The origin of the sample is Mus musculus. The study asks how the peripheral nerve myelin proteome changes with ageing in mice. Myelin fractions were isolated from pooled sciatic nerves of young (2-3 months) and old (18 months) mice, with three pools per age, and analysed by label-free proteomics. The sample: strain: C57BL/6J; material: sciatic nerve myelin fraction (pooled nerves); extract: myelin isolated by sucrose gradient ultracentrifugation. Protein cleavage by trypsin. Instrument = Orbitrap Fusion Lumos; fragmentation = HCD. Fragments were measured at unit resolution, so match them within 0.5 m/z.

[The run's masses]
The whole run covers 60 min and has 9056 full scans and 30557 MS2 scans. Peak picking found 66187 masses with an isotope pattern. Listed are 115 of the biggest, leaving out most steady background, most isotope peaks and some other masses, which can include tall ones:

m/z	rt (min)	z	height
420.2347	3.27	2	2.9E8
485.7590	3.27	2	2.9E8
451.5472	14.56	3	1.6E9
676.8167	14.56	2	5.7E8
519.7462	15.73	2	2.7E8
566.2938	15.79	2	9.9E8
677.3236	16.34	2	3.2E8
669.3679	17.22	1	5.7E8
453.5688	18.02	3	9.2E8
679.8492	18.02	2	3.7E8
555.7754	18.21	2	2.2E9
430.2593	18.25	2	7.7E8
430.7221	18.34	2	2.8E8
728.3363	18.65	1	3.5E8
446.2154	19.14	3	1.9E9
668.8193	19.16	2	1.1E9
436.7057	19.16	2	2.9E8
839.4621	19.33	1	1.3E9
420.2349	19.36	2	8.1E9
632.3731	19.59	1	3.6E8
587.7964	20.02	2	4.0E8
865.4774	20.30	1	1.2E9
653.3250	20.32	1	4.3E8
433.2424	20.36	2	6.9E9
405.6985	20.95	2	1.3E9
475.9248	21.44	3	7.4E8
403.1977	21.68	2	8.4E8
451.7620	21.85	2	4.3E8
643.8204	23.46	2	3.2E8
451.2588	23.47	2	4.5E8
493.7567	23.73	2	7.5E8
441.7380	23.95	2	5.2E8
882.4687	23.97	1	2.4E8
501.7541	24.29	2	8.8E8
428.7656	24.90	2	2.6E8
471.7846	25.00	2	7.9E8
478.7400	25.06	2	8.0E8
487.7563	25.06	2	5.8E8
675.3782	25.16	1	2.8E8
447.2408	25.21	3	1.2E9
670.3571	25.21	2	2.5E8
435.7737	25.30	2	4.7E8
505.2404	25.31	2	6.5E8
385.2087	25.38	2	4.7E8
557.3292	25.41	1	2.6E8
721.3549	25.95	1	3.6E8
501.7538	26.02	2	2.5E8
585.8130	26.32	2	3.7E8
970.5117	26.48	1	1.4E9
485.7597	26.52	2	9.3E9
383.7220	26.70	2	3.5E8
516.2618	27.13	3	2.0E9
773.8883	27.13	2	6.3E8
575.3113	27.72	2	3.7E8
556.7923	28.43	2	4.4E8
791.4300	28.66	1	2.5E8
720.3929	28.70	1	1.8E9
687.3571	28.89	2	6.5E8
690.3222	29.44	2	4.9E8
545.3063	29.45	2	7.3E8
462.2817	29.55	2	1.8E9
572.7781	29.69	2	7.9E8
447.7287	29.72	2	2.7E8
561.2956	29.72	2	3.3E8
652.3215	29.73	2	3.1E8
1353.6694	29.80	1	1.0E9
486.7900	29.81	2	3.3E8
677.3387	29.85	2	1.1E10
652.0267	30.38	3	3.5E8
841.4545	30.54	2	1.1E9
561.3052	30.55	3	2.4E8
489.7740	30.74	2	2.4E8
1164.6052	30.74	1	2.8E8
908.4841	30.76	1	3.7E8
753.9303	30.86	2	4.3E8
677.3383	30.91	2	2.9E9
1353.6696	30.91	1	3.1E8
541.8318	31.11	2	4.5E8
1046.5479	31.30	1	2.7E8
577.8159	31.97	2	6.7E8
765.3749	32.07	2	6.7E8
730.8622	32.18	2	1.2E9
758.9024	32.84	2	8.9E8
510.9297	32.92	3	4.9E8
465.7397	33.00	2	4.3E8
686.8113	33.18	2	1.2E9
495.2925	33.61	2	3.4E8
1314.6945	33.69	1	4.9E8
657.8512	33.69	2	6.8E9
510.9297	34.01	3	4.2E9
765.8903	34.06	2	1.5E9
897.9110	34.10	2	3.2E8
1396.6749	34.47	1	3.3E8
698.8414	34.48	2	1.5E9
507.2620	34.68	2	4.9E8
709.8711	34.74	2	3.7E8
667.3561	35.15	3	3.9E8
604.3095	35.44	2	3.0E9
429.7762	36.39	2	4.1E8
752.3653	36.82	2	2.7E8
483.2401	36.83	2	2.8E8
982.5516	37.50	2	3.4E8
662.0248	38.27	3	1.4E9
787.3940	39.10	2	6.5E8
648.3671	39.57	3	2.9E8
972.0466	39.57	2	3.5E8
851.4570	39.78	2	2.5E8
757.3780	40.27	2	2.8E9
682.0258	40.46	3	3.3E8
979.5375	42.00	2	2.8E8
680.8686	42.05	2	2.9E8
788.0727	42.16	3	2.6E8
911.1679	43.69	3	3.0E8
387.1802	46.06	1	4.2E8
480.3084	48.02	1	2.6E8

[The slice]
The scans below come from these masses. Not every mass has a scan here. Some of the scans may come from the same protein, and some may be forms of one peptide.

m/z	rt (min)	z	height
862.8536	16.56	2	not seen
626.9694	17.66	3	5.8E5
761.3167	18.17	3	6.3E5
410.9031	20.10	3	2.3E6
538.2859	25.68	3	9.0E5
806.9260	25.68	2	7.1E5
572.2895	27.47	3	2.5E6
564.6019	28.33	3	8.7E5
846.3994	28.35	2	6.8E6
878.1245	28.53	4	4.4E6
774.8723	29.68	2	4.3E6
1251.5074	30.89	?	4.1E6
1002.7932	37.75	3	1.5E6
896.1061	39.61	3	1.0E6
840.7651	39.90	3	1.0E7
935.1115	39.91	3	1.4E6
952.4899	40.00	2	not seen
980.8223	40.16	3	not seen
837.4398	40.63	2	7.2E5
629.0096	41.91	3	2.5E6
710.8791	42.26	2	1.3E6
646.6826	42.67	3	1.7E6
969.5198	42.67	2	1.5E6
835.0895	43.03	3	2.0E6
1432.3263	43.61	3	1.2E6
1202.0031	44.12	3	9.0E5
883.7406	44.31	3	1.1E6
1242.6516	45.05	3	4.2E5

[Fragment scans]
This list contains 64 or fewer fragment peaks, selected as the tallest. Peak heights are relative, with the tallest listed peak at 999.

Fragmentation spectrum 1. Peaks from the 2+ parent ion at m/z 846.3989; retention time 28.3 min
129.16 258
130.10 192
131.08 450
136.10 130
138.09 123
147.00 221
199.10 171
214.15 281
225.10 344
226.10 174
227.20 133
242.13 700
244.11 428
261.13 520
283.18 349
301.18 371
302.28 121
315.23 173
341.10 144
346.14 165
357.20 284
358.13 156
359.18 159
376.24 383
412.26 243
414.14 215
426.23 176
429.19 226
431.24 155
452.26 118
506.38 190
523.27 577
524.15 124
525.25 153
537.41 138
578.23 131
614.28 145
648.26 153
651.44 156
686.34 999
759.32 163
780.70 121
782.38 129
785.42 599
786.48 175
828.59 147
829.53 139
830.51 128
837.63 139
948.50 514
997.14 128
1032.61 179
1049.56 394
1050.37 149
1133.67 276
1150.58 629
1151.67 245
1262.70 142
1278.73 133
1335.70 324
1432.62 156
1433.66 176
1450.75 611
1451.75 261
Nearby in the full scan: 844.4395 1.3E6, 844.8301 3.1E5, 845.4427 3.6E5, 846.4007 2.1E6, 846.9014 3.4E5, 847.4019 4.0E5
Likeliest peptide: IQDGQTTYVYFDNK
Estimated probability: 99%
Peak labels:
y1-H2O 129.16
imm. Y 136.10
y1 147.00
a2 214.15
b2-NH3 225.10
b2 242.13
y2 261.13
b3 357.20
y3-NH3 359.18
y3 376.24
b4 414.14
y4 523.27
y4 isotope 524.15
b5-NH3 525.25
y5 686.34
y6 785.42
y6 isotope 786.48
prec-H2O++ 837.63
y7 948.50
y8 1049.56
y8 isotope 1050.37
y9 1150.58
y9 isotope 1151.67
y10 1278.73
y11 1335.70
y12-H2O 1432.62
y12-NH3 1433.66
y12 1450.75
y12 isotope 1451.75

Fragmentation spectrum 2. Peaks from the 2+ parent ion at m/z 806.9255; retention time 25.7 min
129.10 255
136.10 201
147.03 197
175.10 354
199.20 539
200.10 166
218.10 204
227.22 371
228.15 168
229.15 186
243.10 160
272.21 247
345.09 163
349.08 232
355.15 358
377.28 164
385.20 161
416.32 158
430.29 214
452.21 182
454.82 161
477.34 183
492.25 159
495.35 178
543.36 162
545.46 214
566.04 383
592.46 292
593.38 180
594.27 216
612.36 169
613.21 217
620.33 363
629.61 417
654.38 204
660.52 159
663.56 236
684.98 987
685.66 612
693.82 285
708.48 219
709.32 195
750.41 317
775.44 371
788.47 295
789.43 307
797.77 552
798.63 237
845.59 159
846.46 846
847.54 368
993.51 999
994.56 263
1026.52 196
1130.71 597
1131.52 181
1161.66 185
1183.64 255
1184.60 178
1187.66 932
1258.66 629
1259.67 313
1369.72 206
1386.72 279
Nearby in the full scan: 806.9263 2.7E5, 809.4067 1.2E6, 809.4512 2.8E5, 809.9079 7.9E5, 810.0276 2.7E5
Likeliest peptide: LIQAGHFATEEVAAR
Estimated probability: 99%
Peak labels:
y1 175.10
a2 199.20
b2 227.22
y2-NH3 229.15
b3 355.15
y4 416.32
y5 545.46
y10++ 566.04
a6 592.46
y11++ 594.27
b6 620.33
y13++ 693.82
y14++ or b7-NH3 750.41
y7 775.44
prec-H2O++ 797.77
y8 846.46
y8 isotope 847.54
y9 993.51
y9 isotope 994.56
y10 1130.71
y10 isotope 1131.52
y11 1187.66
y12 1258.66
y12 isotope 1259.67
y13-NH3 1369.72
y13 1386.72

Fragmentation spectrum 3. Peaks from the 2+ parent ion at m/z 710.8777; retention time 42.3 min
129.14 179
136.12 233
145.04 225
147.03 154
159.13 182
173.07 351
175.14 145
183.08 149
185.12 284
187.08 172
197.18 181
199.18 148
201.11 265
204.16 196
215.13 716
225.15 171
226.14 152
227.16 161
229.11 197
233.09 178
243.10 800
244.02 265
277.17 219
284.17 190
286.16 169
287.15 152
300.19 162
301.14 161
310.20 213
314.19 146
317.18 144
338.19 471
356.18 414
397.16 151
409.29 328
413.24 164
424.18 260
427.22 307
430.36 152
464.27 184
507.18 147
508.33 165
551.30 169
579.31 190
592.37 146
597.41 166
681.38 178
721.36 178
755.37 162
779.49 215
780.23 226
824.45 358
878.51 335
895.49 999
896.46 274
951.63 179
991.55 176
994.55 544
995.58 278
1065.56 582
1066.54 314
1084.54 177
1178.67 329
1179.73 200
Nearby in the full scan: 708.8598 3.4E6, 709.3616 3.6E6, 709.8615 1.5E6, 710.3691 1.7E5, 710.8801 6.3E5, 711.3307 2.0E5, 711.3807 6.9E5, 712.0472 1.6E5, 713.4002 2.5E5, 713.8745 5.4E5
Likeliest peptide: ELLAVACEQFLGK
Estimated probability: 99%
Peak labels:
y1-H2O 129.14
y1 147.03
y2 204.16
a2 215.13
b2-H2O 225.15
b2 243.10
y3-NH3 300.19
y3 317.18
b3-H2O 338.19
b3 356.18
b4-H2O 409.29
b4 427.22
y4 464.27
b5-H2O 508.33
b6-H2O 579.31
y5 592.37
b6 597.41
y6 721.36
y7 824.45
y8 895.49
y8 isotope 896.46
y9 994.55
y9 isotope 995.58
y10 1065.56
y10 isotope 1066.54
y11 1178.67
y11 isotope 1179.73

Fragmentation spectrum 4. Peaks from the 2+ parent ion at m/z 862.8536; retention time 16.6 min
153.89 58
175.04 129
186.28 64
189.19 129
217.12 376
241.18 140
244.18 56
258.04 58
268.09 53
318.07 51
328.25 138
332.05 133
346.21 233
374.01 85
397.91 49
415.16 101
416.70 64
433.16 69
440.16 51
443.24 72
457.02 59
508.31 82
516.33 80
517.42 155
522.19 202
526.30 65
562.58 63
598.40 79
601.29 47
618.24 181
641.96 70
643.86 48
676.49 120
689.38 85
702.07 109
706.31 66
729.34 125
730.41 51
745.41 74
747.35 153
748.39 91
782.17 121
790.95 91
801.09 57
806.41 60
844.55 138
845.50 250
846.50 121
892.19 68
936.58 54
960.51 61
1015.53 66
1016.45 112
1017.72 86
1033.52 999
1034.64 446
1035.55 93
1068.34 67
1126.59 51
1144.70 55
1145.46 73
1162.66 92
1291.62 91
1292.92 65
Likeliest peptide: unidentified

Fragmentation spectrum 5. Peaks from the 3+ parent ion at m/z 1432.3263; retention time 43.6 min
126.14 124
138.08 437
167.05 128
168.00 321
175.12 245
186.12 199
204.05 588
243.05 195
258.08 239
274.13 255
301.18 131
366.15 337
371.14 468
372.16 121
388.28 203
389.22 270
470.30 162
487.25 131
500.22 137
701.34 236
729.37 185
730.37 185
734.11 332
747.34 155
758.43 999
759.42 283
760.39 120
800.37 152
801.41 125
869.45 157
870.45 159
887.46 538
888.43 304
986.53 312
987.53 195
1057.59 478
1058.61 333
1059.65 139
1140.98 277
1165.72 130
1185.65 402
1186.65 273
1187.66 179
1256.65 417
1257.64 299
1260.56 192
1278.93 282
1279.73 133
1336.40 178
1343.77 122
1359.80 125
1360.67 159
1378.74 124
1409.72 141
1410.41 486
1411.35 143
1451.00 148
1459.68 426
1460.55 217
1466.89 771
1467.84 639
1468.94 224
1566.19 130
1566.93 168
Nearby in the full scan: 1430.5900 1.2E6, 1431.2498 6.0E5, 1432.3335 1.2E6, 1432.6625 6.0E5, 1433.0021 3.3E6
Likeliest peptide: EMQENDASMQN(deam)VVFDYLHATAFQGTPLAQAVEGPSENVR
Estimated probability: 50%
Other candidates: EMQENDASMQNVVFDYLHATAFQ(deam)GTPLAQAVEGPSENVR - 20%; EMQENDASMQ(deam)NVVFDYLHATAFQGTPLAQAVEGPSENVR - 10%
Too few site-determining ions to place the modification firmly.
Peak labels, assuming the first:
y1 175.12
b2-H2O 243.05
y2 274.13
b3-H2O 371.14
y3 388.28
b3 389.22
b4-H2O or y4-NH3 500.22
y6 701.34
b6-H2O 729.37
y14++ 734.11
b6 747.34
y7 758.43
y7 isotope 759.42
b7-H2O 800.37
y8-H2O 869.45
y8-NH3 or b15++ 870.45
y8 887.46
y8 isotope 888.43
y9 986.53
y9 isotope 987.53
y10 1057.59
y10 isotope 1058.61
y22++ 1140.98
y11 1185.65
y11 isotope 1186.65
y12 1256.65
y12 isotope 1257.64
y24++ 1278.93
y25++ or b23++ 1336.40
y26++ 1409.72
b13-H2O or y27++ 1459.68
y14 1466.89
y14 isotope 1467.84
y29++ 1566.19

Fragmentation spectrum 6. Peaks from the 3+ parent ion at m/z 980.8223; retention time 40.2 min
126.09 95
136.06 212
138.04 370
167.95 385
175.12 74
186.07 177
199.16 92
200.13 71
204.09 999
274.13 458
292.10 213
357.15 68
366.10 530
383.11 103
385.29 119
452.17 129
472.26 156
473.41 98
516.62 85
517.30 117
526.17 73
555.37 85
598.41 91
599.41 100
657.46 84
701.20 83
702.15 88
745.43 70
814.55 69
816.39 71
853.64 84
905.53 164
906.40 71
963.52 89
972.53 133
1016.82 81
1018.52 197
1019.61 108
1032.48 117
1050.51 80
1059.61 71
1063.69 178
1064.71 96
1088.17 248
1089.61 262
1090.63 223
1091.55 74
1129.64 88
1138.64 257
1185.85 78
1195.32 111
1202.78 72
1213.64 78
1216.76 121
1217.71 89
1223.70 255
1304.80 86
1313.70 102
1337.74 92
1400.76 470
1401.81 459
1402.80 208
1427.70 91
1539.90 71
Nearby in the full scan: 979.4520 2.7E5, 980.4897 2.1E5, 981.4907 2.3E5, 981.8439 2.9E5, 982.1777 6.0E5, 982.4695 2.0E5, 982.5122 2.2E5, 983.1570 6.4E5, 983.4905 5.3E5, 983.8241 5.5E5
Likeliest peptide: no confident match

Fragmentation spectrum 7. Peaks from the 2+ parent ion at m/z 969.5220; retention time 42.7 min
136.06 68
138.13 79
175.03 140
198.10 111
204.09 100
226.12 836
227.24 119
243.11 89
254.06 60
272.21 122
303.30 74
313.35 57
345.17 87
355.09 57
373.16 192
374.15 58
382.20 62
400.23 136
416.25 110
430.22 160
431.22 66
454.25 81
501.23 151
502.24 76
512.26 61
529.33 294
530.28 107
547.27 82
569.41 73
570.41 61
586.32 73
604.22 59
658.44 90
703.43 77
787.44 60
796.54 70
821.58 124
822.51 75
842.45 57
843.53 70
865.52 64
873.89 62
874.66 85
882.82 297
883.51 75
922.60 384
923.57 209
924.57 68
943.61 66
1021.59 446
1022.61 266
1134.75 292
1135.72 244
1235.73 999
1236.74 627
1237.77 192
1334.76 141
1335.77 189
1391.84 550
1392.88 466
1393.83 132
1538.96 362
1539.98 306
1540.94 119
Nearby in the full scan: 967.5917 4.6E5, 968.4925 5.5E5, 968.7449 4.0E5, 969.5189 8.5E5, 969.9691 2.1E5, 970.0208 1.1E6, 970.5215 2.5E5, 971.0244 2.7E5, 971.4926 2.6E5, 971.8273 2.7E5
Likeliest peptide: SSPQFGVTLVTYELLQR
Estimated probability: 99%
Peak labels:
imm. Y 136.06
b2 or y1 175.03
b3-H2O 254.06
b3 272.21
y2 303.30
b4-H2O 382.20
b4 400.23
y3 416.25
y4-NH3 512.26
y4 or b5-H2O 529.33
b5 547.27
b6-H2O 586.32
b6 604.22
y5 658.44
b7 703.43
b8-NH3 787.44
y6 821.58
y6 isotope 822.51
y15++ 882.82
y7 922.60
y7 isotope 923.57
y8 1021.59
y8 isotope 1022.61
y9 1134.75
y9 isotope 1135.72
y10 1235.73
y10 isotope 1236.74
y11 1334.76
y12 1391.84
y12 isotope 1392.88
y13 1538.96
y13 isotope 1539.98

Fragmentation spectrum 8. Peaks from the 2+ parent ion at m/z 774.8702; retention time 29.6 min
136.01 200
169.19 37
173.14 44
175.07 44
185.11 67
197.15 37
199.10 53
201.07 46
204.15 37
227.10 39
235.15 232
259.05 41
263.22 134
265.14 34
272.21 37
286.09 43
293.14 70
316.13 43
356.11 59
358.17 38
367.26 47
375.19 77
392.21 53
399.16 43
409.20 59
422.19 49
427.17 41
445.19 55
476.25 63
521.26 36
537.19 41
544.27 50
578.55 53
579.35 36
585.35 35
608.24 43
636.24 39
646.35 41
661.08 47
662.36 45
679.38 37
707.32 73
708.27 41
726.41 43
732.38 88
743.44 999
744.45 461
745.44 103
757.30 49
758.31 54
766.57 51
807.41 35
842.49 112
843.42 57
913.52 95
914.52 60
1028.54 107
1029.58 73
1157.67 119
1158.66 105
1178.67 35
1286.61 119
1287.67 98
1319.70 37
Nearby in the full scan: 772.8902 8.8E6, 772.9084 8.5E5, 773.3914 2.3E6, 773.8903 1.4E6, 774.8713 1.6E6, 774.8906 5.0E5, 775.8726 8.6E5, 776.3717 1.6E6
Likeliest peptide: VYEEDAVPGLTPCR
Estimated probability: 99%
Peak labels:
imm. Y 136.01
y1 175.07
a2 235.15
b2 263.22
y3-NH3 358.17
y3 375.19
b3 392.21
y4 476.25
b4 521.26
a5 608.24
b5 636.24
y6 646.35
a6 679.38
b6 707.32
b6 isotope 708.27
y7-NH3 726.41
y7 743.44
y7 isotope 744.45
y8 842.49
y8 isotope 843.42
y9 913.52
y9 isotope 914.52
y10 1028.54
y10 isotope 1029.58
y11 1157.67
y11 isotope 1158.66
y12 1286.61
y12 isotope 1287.67

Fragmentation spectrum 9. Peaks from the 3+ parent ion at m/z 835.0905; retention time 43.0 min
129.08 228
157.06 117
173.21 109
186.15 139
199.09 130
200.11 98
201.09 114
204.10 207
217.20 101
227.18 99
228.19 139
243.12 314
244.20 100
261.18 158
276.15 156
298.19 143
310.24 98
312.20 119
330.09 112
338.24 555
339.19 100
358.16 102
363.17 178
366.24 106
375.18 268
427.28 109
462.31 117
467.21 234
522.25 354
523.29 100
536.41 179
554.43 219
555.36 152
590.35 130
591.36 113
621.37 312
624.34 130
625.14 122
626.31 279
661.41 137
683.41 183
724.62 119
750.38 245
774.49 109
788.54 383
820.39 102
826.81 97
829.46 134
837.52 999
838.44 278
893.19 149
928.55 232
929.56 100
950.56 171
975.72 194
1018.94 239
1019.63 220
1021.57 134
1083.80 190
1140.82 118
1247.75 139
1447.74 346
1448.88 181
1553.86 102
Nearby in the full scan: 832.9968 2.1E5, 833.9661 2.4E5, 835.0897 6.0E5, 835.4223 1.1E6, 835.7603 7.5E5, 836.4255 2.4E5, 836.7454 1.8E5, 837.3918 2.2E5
Likeliest peptide: (pyro)-QLLESFQVKPCPEAISEVFNNK
Estimated probability: 99%
Peak labels:
y1-H2O 129.08
y2-H2O 243.12
y2 261.18
a3 310.24
b3 338.24
y3-NH3 358.16
y3 375.18
b4 467.21
y4 522.25
y4 isotope 523.29
b5 554.43
y5 621.37
y11++ 624.34
b6-H2O 683.41
y13++ 724.62
y6 750.38
y14++ 788.54
y7-NH3 820.39
b7 829.46
y7 837.52
y7 isotope 838.44
y16-H2O++ 893.19
b8 928.55
b8 isotope 929.56
y8 950.56
y17++ 975.72
y18++ 1018.94
y9 1021.57
y19++ 1083.80
y11 1247.75
y13 1447.74
y13 isotope 1448.88
b14 1553.86

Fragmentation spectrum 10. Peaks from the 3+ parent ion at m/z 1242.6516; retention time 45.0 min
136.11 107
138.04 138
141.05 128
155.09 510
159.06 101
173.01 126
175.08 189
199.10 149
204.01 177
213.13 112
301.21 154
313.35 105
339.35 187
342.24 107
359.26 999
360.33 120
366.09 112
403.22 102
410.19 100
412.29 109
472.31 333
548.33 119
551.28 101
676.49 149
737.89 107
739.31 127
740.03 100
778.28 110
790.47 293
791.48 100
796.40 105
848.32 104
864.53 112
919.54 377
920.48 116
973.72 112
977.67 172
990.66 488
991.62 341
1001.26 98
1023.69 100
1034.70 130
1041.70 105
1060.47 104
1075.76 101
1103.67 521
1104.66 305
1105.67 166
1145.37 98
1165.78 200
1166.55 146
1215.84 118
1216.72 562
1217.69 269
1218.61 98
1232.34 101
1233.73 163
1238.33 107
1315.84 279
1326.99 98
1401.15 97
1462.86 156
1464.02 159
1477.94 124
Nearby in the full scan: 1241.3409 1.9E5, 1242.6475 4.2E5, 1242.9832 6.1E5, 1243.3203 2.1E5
Likeliest peptide: LISMAYGQIGMIQALGGFFTYFVILAENGFLPSR isolated at M+1
Estimated probability: 90%
Peak labels:
imm. Y 136.11
y1 175.08
y3-NH3 342.24
y3 359.26
y3 isotope 360.33
y4 472.31
y6 676.49
y7 790.47
y7 isotope 791.48
b8 864.53
y8 919.54
y8 isotope 920.48
b9 977.67
y9 990.66
y9 isotope 991.62
b10 1034.70
b20-H2O++ 1041.70
y10 1103.67
y10 isotope 1104.66
b11 1165.78
y11 1216.72
y11 isotope 1217.69
y12 1315.84
y13 1462.86
y13 isotope 1464.02
b14 1477.94

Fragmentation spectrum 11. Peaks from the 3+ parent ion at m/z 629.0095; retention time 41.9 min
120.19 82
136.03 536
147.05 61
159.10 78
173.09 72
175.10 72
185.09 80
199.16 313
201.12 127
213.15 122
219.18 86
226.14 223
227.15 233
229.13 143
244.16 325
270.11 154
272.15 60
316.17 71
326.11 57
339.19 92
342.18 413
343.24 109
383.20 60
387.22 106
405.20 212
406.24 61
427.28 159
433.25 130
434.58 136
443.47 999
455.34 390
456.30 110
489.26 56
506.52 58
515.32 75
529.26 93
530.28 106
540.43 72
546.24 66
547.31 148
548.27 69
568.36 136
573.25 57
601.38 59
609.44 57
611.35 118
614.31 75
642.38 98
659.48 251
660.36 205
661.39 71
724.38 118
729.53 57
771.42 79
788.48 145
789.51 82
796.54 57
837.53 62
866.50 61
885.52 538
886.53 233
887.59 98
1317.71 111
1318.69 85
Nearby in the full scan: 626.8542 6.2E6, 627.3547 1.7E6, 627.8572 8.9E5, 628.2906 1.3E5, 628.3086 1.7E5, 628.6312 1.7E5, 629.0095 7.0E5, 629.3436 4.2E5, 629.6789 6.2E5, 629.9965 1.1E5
Likeliest peptide: IIDLIPDGYPQISCLPK
Estimated probability: 99%
Peak labels:
imm. Y 136.03
y1 147.05
a2 199.16
y2-H2O 226.14
b2 227.15
y2 244.16
y3-H2O 339.19
b3 342.18
a4 427.28
y8++ 443.47
b4 455.34
b4 isotope 456.30
y5-H2O 529.26
y5-NH3 530.28
y5 547.31
y5 isotope 548.27
b5 568.36
y6-H2O 642.38
y12++ 659.48
y6 660.36
y6 isotope 661.39
y7-NH3 771.42
y7 788.48
y7 isotope 789.51
b8 837.53
y8 885.52
y12 1317.71
y12 isotope 1318.69

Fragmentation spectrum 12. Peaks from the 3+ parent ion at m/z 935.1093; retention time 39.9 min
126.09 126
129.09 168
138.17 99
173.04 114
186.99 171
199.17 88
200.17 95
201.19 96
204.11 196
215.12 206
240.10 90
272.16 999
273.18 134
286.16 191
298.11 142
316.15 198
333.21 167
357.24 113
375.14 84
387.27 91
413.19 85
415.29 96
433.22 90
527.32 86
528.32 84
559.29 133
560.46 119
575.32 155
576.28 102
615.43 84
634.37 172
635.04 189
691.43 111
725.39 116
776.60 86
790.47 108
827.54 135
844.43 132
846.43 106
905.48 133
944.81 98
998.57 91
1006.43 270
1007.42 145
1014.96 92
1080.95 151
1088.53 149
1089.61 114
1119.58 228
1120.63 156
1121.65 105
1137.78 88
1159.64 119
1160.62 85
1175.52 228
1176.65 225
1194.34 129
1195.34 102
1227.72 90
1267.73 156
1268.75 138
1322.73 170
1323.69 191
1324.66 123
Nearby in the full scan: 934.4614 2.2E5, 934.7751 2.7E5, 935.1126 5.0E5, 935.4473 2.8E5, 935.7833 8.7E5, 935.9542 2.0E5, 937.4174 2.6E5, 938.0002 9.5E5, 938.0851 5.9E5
Likeliest peptide: N(deam)PVVHEFESVELSCIITDSQTSDPR
Estimated probability: 75%
Peak labels:
y2 272.16
y3 387.27
y5 575.32
b11++ 635.04
b12++ 691.43
y7 790.47
y8 905.48
b18-H2O++ 998.57
y9 1006.43
y10 1119.58
y10 isotope 1120.63

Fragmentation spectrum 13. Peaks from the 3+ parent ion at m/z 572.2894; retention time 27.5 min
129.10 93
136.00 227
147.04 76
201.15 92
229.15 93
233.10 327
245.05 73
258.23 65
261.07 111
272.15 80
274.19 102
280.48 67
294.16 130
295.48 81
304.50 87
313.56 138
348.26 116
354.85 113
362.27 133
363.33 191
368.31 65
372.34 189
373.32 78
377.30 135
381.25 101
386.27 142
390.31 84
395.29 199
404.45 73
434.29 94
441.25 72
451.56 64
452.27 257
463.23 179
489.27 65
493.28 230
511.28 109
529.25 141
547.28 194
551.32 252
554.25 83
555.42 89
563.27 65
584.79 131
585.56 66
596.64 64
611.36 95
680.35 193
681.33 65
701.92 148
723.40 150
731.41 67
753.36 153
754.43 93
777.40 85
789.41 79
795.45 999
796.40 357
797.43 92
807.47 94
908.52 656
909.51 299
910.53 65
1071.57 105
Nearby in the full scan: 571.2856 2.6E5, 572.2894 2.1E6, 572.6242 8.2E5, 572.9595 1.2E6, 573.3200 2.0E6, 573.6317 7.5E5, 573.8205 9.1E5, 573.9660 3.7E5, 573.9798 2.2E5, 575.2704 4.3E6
Likeliest peptide: unknown

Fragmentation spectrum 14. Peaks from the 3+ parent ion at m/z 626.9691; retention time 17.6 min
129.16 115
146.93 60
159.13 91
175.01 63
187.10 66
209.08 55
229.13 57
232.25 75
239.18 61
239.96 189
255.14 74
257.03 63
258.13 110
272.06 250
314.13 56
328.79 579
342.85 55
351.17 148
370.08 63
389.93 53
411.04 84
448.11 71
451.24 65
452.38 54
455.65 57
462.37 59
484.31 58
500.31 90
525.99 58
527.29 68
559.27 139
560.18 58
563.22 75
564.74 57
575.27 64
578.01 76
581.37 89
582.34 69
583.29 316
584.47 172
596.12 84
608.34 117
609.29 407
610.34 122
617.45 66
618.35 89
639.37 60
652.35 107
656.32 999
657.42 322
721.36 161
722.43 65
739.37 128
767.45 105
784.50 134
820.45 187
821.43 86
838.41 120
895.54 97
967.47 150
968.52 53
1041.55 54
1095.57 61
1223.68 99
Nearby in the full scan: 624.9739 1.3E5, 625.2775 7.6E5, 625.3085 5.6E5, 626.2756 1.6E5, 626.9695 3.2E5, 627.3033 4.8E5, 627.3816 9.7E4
Likeliest peptide: GGHVTEASVEQQPPTEGR
Estimated probability: 99%
Peak labels:
y1 175.01
y2 232.25
y6++ 328.79
b4 351.17
y4 462.37
b10++ 484.31
y5 559.27
y5 isotope 560.18
b6-H2O 563.22
b6 581.37
y17+++ 608.34
y6-NH3 639.37
b7 652.35
y6 656.32
y6 isotope 657.42
b8-H2O 721.36
b8-H2O isotope 722.43
b8 739.37
y7-NH3 767.45
y7 784.50
b9-H2O 820.45
b9-H2O isotope 821.43
b9 838.41
y8-NH3 895.54
b10 967.47
b10 isotope 968.52
y9 1041.55
b11 1095.57
b12 1223.68

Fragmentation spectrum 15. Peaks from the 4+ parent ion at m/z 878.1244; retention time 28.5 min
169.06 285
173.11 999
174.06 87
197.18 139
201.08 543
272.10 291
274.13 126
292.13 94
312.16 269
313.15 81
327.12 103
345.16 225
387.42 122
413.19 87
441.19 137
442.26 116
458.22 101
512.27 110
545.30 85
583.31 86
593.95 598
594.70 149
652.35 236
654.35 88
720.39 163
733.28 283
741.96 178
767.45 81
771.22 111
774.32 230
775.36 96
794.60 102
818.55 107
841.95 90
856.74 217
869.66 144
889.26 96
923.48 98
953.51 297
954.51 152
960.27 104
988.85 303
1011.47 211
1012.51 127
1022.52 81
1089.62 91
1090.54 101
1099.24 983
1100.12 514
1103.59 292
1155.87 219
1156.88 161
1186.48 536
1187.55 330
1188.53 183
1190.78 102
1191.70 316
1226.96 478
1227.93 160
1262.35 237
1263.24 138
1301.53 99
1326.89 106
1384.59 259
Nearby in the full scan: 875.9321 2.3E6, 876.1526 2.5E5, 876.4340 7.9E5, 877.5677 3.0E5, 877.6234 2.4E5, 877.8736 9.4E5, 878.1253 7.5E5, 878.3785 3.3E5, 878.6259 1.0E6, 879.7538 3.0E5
Likeliest peptide: TVATGDPVDEAAALPGHPQDTYDPEADHECCER
Estimated probability: 90%
Peak labels:
a2 173.11
b2 201.08
b3 272.10
b6 545.30
y11++ 652.35
b21++ 1022.52
y21++ 1191.70

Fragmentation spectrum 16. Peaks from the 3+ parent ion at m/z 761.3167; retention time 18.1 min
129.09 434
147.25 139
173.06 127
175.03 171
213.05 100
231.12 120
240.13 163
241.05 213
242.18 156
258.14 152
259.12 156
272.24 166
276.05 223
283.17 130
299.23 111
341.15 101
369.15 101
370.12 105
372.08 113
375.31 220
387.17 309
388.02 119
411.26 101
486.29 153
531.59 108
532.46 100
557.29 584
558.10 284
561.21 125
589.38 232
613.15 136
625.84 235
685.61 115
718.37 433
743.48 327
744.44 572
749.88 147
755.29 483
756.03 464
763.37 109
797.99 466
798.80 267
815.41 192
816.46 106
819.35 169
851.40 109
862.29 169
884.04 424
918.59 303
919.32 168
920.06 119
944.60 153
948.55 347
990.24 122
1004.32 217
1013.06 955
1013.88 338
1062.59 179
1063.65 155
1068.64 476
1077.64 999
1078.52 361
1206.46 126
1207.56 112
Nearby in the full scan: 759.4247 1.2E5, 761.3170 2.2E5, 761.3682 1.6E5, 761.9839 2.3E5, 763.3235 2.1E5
Likeliest peptide: KEEEEEEEENRMSEEAER
Estimated probability: 99%
Peak labels:
y1 175.03
b2-H2O 240.13
b2-NH3 241.05
b2 258.14
b3-H2O 369.15
b3-NH3 370.12
y3 375.31
b3 387.17
y4-H2O 486.29
y9++ 561.21
y10++ 625.84
y13++ 819.35
y7 851.40
y14++ 884.04
y15++ 948.55
b16++ 990.24
y16++ 1013.06
y17++ 1077.64

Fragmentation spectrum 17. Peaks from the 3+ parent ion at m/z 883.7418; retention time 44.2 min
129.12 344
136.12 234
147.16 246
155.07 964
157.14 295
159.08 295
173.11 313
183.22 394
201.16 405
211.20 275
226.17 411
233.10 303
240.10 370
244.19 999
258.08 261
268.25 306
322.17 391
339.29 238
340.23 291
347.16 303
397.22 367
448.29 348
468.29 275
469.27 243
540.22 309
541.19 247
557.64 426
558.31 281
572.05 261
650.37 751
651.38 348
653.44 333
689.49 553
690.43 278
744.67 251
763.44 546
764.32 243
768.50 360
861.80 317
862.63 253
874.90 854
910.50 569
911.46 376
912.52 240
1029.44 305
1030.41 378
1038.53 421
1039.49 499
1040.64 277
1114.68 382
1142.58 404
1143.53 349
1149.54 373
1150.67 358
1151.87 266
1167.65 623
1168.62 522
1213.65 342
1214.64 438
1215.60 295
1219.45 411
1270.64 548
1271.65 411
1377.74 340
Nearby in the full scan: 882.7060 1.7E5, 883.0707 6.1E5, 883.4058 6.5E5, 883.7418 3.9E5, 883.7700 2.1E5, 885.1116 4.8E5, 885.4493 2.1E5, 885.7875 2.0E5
Likeliest peptide: AIHM(ox)ALDCCGIAGPLEQFISDTCPK
Estimated probability: 99%
Peak labels:
y1-H2O 129.12
y1 147.16
a2 157.14
y2-H2O 226.17
y2 244.19
b3 322.17
y3 347.16
y4 448.29
b5 540.22
y6 650.37
y6 isotope 651.38
b6 653.44
y12++ 689.49
y7 763.44
y7 isotope 764.32
b7 768.50
y8 910.50
y8 isotope 911.46
y9 1038.53
y10 1167.65
y10 isotope 1168.62
y12 1377.74

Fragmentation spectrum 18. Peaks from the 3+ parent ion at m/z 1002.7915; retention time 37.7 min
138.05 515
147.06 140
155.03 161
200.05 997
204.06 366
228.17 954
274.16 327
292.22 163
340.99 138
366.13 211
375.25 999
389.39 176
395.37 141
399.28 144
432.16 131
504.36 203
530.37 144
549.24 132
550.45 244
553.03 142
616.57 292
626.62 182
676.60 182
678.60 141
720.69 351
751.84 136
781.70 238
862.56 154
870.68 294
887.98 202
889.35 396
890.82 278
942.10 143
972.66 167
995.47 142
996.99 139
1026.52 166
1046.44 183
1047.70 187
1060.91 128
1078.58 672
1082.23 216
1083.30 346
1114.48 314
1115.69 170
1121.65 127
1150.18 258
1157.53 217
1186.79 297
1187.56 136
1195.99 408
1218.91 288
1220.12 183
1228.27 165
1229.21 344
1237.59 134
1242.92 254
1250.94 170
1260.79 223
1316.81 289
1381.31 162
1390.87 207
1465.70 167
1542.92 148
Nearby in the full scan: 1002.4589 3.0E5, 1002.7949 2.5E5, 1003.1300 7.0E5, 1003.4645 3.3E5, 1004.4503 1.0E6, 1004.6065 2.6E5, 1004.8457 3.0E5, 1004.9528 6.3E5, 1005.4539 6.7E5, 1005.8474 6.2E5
Likeliest peptide: NIFLQYASTEVDGEHYM(ox)TPEDFVQR isolated at M+1
Estimated probability: 35%
Peak labels:
a2 200.05
b2 228.17
b3 375.25
y4 549.24
b5 616.57
y14++ 870.68
y18++ 1078.58
y19++ 1114.48
y9-NH3 1121.65
y20-H2O++ 1186.79
y20++ 1195.99
b21++ 1229.21

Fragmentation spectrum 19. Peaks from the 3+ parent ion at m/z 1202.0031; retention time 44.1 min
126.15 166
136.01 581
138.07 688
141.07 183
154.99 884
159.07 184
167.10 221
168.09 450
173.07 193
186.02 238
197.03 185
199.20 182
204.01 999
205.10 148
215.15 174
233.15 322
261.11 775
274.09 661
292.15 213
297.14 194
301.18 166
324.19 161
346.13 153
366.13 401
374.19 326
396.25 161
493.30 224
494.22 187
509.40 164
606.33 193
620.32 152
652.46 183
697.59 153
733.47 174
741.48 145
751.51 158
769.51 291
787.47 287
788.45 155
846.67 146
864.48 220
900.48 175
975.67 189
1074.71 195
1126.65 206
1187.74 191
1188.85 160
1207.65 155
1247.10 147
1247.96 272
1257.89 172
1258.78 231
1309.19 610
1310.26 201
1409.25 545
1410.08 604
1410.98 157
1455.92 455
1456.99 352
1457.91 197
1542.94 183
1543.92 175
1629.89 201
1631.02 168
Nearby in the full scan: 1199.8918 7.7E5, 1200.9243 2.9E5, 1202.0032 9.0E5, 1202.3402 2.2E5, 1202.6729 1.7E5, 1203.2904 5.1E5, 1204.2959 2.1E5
Likeliest peptide: YSYPYIPILPAQLLEVLSSPTPFIIGVHSIFK isolated at M+1
Estimated probability: 90%
Peak labels:
imm. Y 136.01
b2-H2O 233.15
y6++ 366.13
b3-H2O 396.25
b4-H2O 493.30
y20+++ 733.47
y7-H2O or b6-H2O 769.51
y7 or b6 787.47
y8 900.48
b19++ 1074.71
b10 1207.65
y23++ 1247.10
y11 1257.89
y26++ or b25++ 1409.25
y13 1455.92
y13 isotope 1456.99
y14 1542.94
y14 isotope 1543.92
y15 1629.89
y15 isotope 1631.02

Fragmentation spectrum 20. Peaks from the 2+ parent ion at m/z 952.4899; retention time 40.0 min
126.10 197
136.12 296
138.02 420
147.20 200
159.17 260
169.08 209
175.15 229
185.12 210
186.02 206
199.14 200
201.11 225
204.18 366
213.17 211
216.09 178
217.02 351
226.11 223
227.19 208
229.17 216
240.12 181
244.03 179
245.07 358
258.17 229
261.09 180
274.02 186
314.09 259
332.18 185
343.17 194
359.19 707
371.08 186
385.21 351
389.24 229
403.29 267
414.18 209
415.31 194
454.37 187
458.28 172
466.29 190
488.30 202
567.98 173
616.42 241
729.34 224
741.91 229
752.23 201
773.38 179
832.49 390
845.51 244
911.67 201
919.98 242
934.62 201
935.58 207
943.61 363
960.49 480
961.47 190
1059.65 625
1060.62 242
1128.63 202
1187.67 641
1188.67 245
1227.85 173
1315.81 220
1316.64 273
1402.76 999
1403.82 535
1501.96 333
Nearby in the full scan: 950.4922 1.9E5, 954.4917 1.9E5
Likeliest peptide: MLSAVSQQVQCIQEALR
Estimated probability: 99%
Peak labels:
y1 175.15
b2 245.07
b3 332.18
y3 359.19
b4-H2O 385.21
b4 403.29
y4 488.30
y5 616.42
y6 729.34
y7 832.49
b8 845.51
prec-H2O++ 943.61
y8 960.49
y8 isotope 961.47
y9 1059.65
y9 isotope 1060.62
y10 1187.67
y10 isotope 1188.67
y11 1315.81
y12 1402.76
y12 isotope 1403.82
y13 1501.96

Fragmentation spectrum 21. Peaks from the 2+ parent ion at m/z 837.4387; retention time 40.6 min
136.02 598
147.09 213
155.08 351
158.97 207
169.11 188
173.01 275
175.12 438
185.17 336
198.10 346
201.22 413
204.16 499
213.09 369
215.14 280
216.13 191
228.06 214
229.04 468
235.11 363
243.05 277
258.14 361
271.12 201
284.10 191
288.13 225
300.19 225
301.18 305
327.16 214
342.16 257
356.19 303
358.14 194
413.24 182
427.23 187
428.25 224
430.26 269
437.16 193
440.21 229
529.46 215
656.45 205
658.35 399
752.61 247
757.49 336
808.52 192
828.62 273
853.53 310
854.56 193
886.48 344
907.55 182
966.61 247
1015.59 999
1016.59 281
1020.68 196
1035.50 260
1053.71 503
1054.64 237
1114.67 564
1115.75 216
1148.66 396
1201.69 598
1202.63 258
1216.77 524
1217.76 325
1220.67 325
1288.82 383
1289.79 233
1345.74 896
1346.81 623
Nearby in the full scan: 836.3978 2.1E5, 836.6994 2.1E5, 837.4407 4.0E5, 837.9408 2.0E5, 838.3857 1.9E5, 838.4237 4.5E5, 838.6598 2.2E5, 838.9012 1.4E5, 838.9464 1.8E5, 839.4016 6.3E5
Likeliest peptide: ASGLGSSVEEVEQLIR
Estimated probability: 99%
Peak labels:
b2 158.97
y1 175.12
b3-H2O 198.10
b3 216.13
y2 288.13
y4 529.46
y5 658.35
y6 757.49
prec-H2O++ 828.62
y7 886.48
y8 1015.59
y9 1114.67
y9 isotope 1115.75
y10 1201.69
y10 isotope 1202.63
y11 1288.82
y11 isotope 1289.79
y12 1345.74
y12 isotope 1346.81

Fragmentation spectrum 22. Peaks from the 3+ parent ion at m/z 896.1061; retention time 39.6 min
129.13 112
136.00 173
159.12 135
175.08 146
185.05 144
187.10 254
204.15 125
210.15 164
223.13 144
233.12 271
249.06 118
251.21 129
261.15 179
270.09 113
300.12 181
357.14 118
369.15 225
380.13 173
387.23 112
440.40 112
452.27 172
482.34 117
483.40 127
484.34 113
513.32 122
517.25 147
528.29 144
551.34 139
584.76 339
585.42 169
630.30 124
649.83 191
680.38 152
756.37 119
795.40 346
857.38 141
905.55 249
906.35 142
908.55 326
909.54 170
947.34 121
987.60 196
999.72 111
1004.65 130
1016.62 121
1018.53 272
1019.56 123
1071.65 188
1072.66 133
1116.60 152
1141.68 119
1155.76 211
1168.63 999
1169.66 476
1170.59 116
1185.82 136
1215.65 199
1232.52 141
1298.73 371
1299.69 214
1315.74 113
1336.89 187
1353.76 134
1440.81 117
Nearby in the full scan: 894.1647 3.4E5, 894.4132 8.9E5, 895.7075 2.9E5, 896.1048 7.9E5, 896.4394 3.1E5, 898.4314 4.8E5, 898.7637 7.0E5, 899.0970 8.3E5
Likeliest peptide: no confident match

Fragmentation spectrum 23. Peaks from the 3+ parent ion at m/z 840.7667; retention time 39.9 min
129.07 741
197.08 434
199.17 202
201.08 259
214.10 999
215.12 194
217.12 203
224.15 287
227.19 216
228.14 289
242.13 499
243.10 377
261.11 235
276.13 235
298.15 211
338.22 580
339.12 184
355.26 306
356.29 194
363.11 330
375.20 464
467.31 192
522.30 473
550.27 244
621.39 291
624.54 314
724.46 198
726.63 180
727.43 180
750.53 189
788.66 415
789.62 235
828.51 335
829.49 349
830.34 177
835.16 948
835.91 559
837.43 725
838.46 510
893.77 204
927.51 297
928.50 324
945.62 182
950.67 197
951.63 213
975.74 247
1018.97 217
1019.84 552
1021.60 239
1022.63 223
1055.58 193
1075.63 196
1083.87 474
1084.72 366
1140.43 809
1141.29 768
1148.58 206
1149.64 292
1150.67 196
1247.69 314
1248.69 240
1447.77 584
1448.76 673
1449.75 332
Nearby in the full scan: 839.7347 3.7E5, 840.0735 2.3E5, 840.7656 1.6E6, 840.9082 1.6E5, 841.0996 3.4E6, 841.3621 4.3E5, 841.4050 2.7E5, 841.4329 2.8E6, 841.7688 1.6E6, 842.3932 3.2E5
Against scan 9, this peptide measures about 17.03 Da heavier. Shared peaks include that scan's y11, y11++, y13, y13++, y14++, y17++, y18++ and y19++. Moved by the same mass: scan 9's b3 to 355.26, b8 to 945.62.
Likeliest peptide: QLLESFQVKPCPEAISEVFNNK
Estimated probability: 99%
Peak labels:
y1-H2O 129.07
a2 214.10
b2-H2O 224.15
b2 242.13
y2 261.11
b3-NH3 338.22
b3 355.26
y3 375.20
b4-NH3 467.31
y4 522.30
y5 621.39
y11++ 624.54
y13++ 724.46
b13++ or y6 750.53
y14++ 788.66
prec-H2O+++ 835.16
y7 837.43
b8-H2O 927.51
b8-NH3 928.50
b8 945.62
b17++ 950.67
y17++ 975.74
y18++ 1018.97
y9 1021.60
b9-H2O 1055.58
y19++ 1083.87
y20++ 1140.43
y11 1247.69
y11 isotope 1248.69
y13 1447.77

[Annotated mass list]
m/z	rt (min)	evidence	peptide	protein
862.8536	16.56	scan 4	unassigned	-
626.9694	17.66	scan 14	GGHVTEASVEQQPPTEGR	Sptbn5
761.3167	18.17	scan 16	KEEEEEEEENRMSEEAER	Fam177a1
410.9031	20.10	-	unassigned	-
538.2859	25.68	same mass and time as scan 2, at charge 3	LIQAGHFATEEVAAR	Sptbn5
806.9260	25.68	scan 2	LIQAGHFATEEVAAR	Sptbn5
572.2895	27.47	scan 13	unassigned	-
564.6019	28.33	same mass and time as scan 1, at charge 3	IQDGQTTYVYFDNK	Jam3
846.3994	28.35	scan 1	IQDGQTTYVYFDNK	Jam3
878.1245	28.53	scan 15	TVATGDPVDEAAALPGHPQDTYDPEADHECCER	Kcna2
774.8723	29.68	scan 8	VYEEDAVPGLTPCR	Uqcrc1
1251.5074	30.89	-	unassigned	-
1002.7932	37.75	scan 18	NIFLQYASTEVDGEHYM(ox)TPEDFVQR isolated at M+1 (only a guess)	Slc25a12, if the peptide is right
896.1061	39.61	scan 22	unassigned	-
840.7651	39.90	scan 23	QLLESFQVKPCPEAISEVFNNK	Cd9
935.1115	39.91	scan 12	N(deam)PVVHEFESVELSCIITDSQTSDPR (uncertain)	Jam3, if the peptide is right
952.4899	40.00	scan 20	MLSAVSQQVQCIQEALR	Dync1h1
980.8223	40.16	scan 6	unassigned	-
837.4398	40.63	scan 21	ASGLGSSVEEVEQLIR	Sptbn5
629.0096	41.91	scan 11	IIDLIPDGYPQISCLPK	Atp1b3
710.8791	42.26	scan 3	ELLAVACEQFLGK	Flot2
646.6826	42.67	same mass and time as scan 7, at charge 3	SSPQFGVTLVTYELLQR	Slc25a12
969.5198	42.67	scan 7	SSPQFGVTLVTYELLQR	Slc25a12
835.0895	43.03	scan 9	(pyro)-QLLESFQVKPCPEAISEVFNNK	Cd9
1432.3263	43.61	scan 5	EMQENDASMQN(deam)VVFDYLHATAFQGTPLAQAVEGPSENVR (only a guess)	Uqcrc1, if the peptide is right
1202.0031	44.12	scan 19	YSYPYIPILPAQLLEVLSSPTPFIIGVHSIFK isolated at M+1	Sbf2
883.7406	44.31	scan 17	AIHM(ox)ALDCCGIAGPLEQFISDTCPK	Cd9
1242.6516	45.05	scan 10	LISMAYGQIGMIQALGGFFTYFVILAENGFLPSR isolated at M+1	Atp1a2

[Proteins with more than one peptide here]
- Scans 2, 14 and 21: 3 peptides of Spectrin beta, non-erythrocytic 5 (Sptbn5, A0A571BF02). These scans cover residues 2104-2119, 2984-2998 and 3541-3558 of its 3624 residues.
- Scans 9, 17 and 23: 2 peptides of CD9 antigen (Cd9, P40240). These scans cover residues 143-167 and 169-190 of its 226 residues.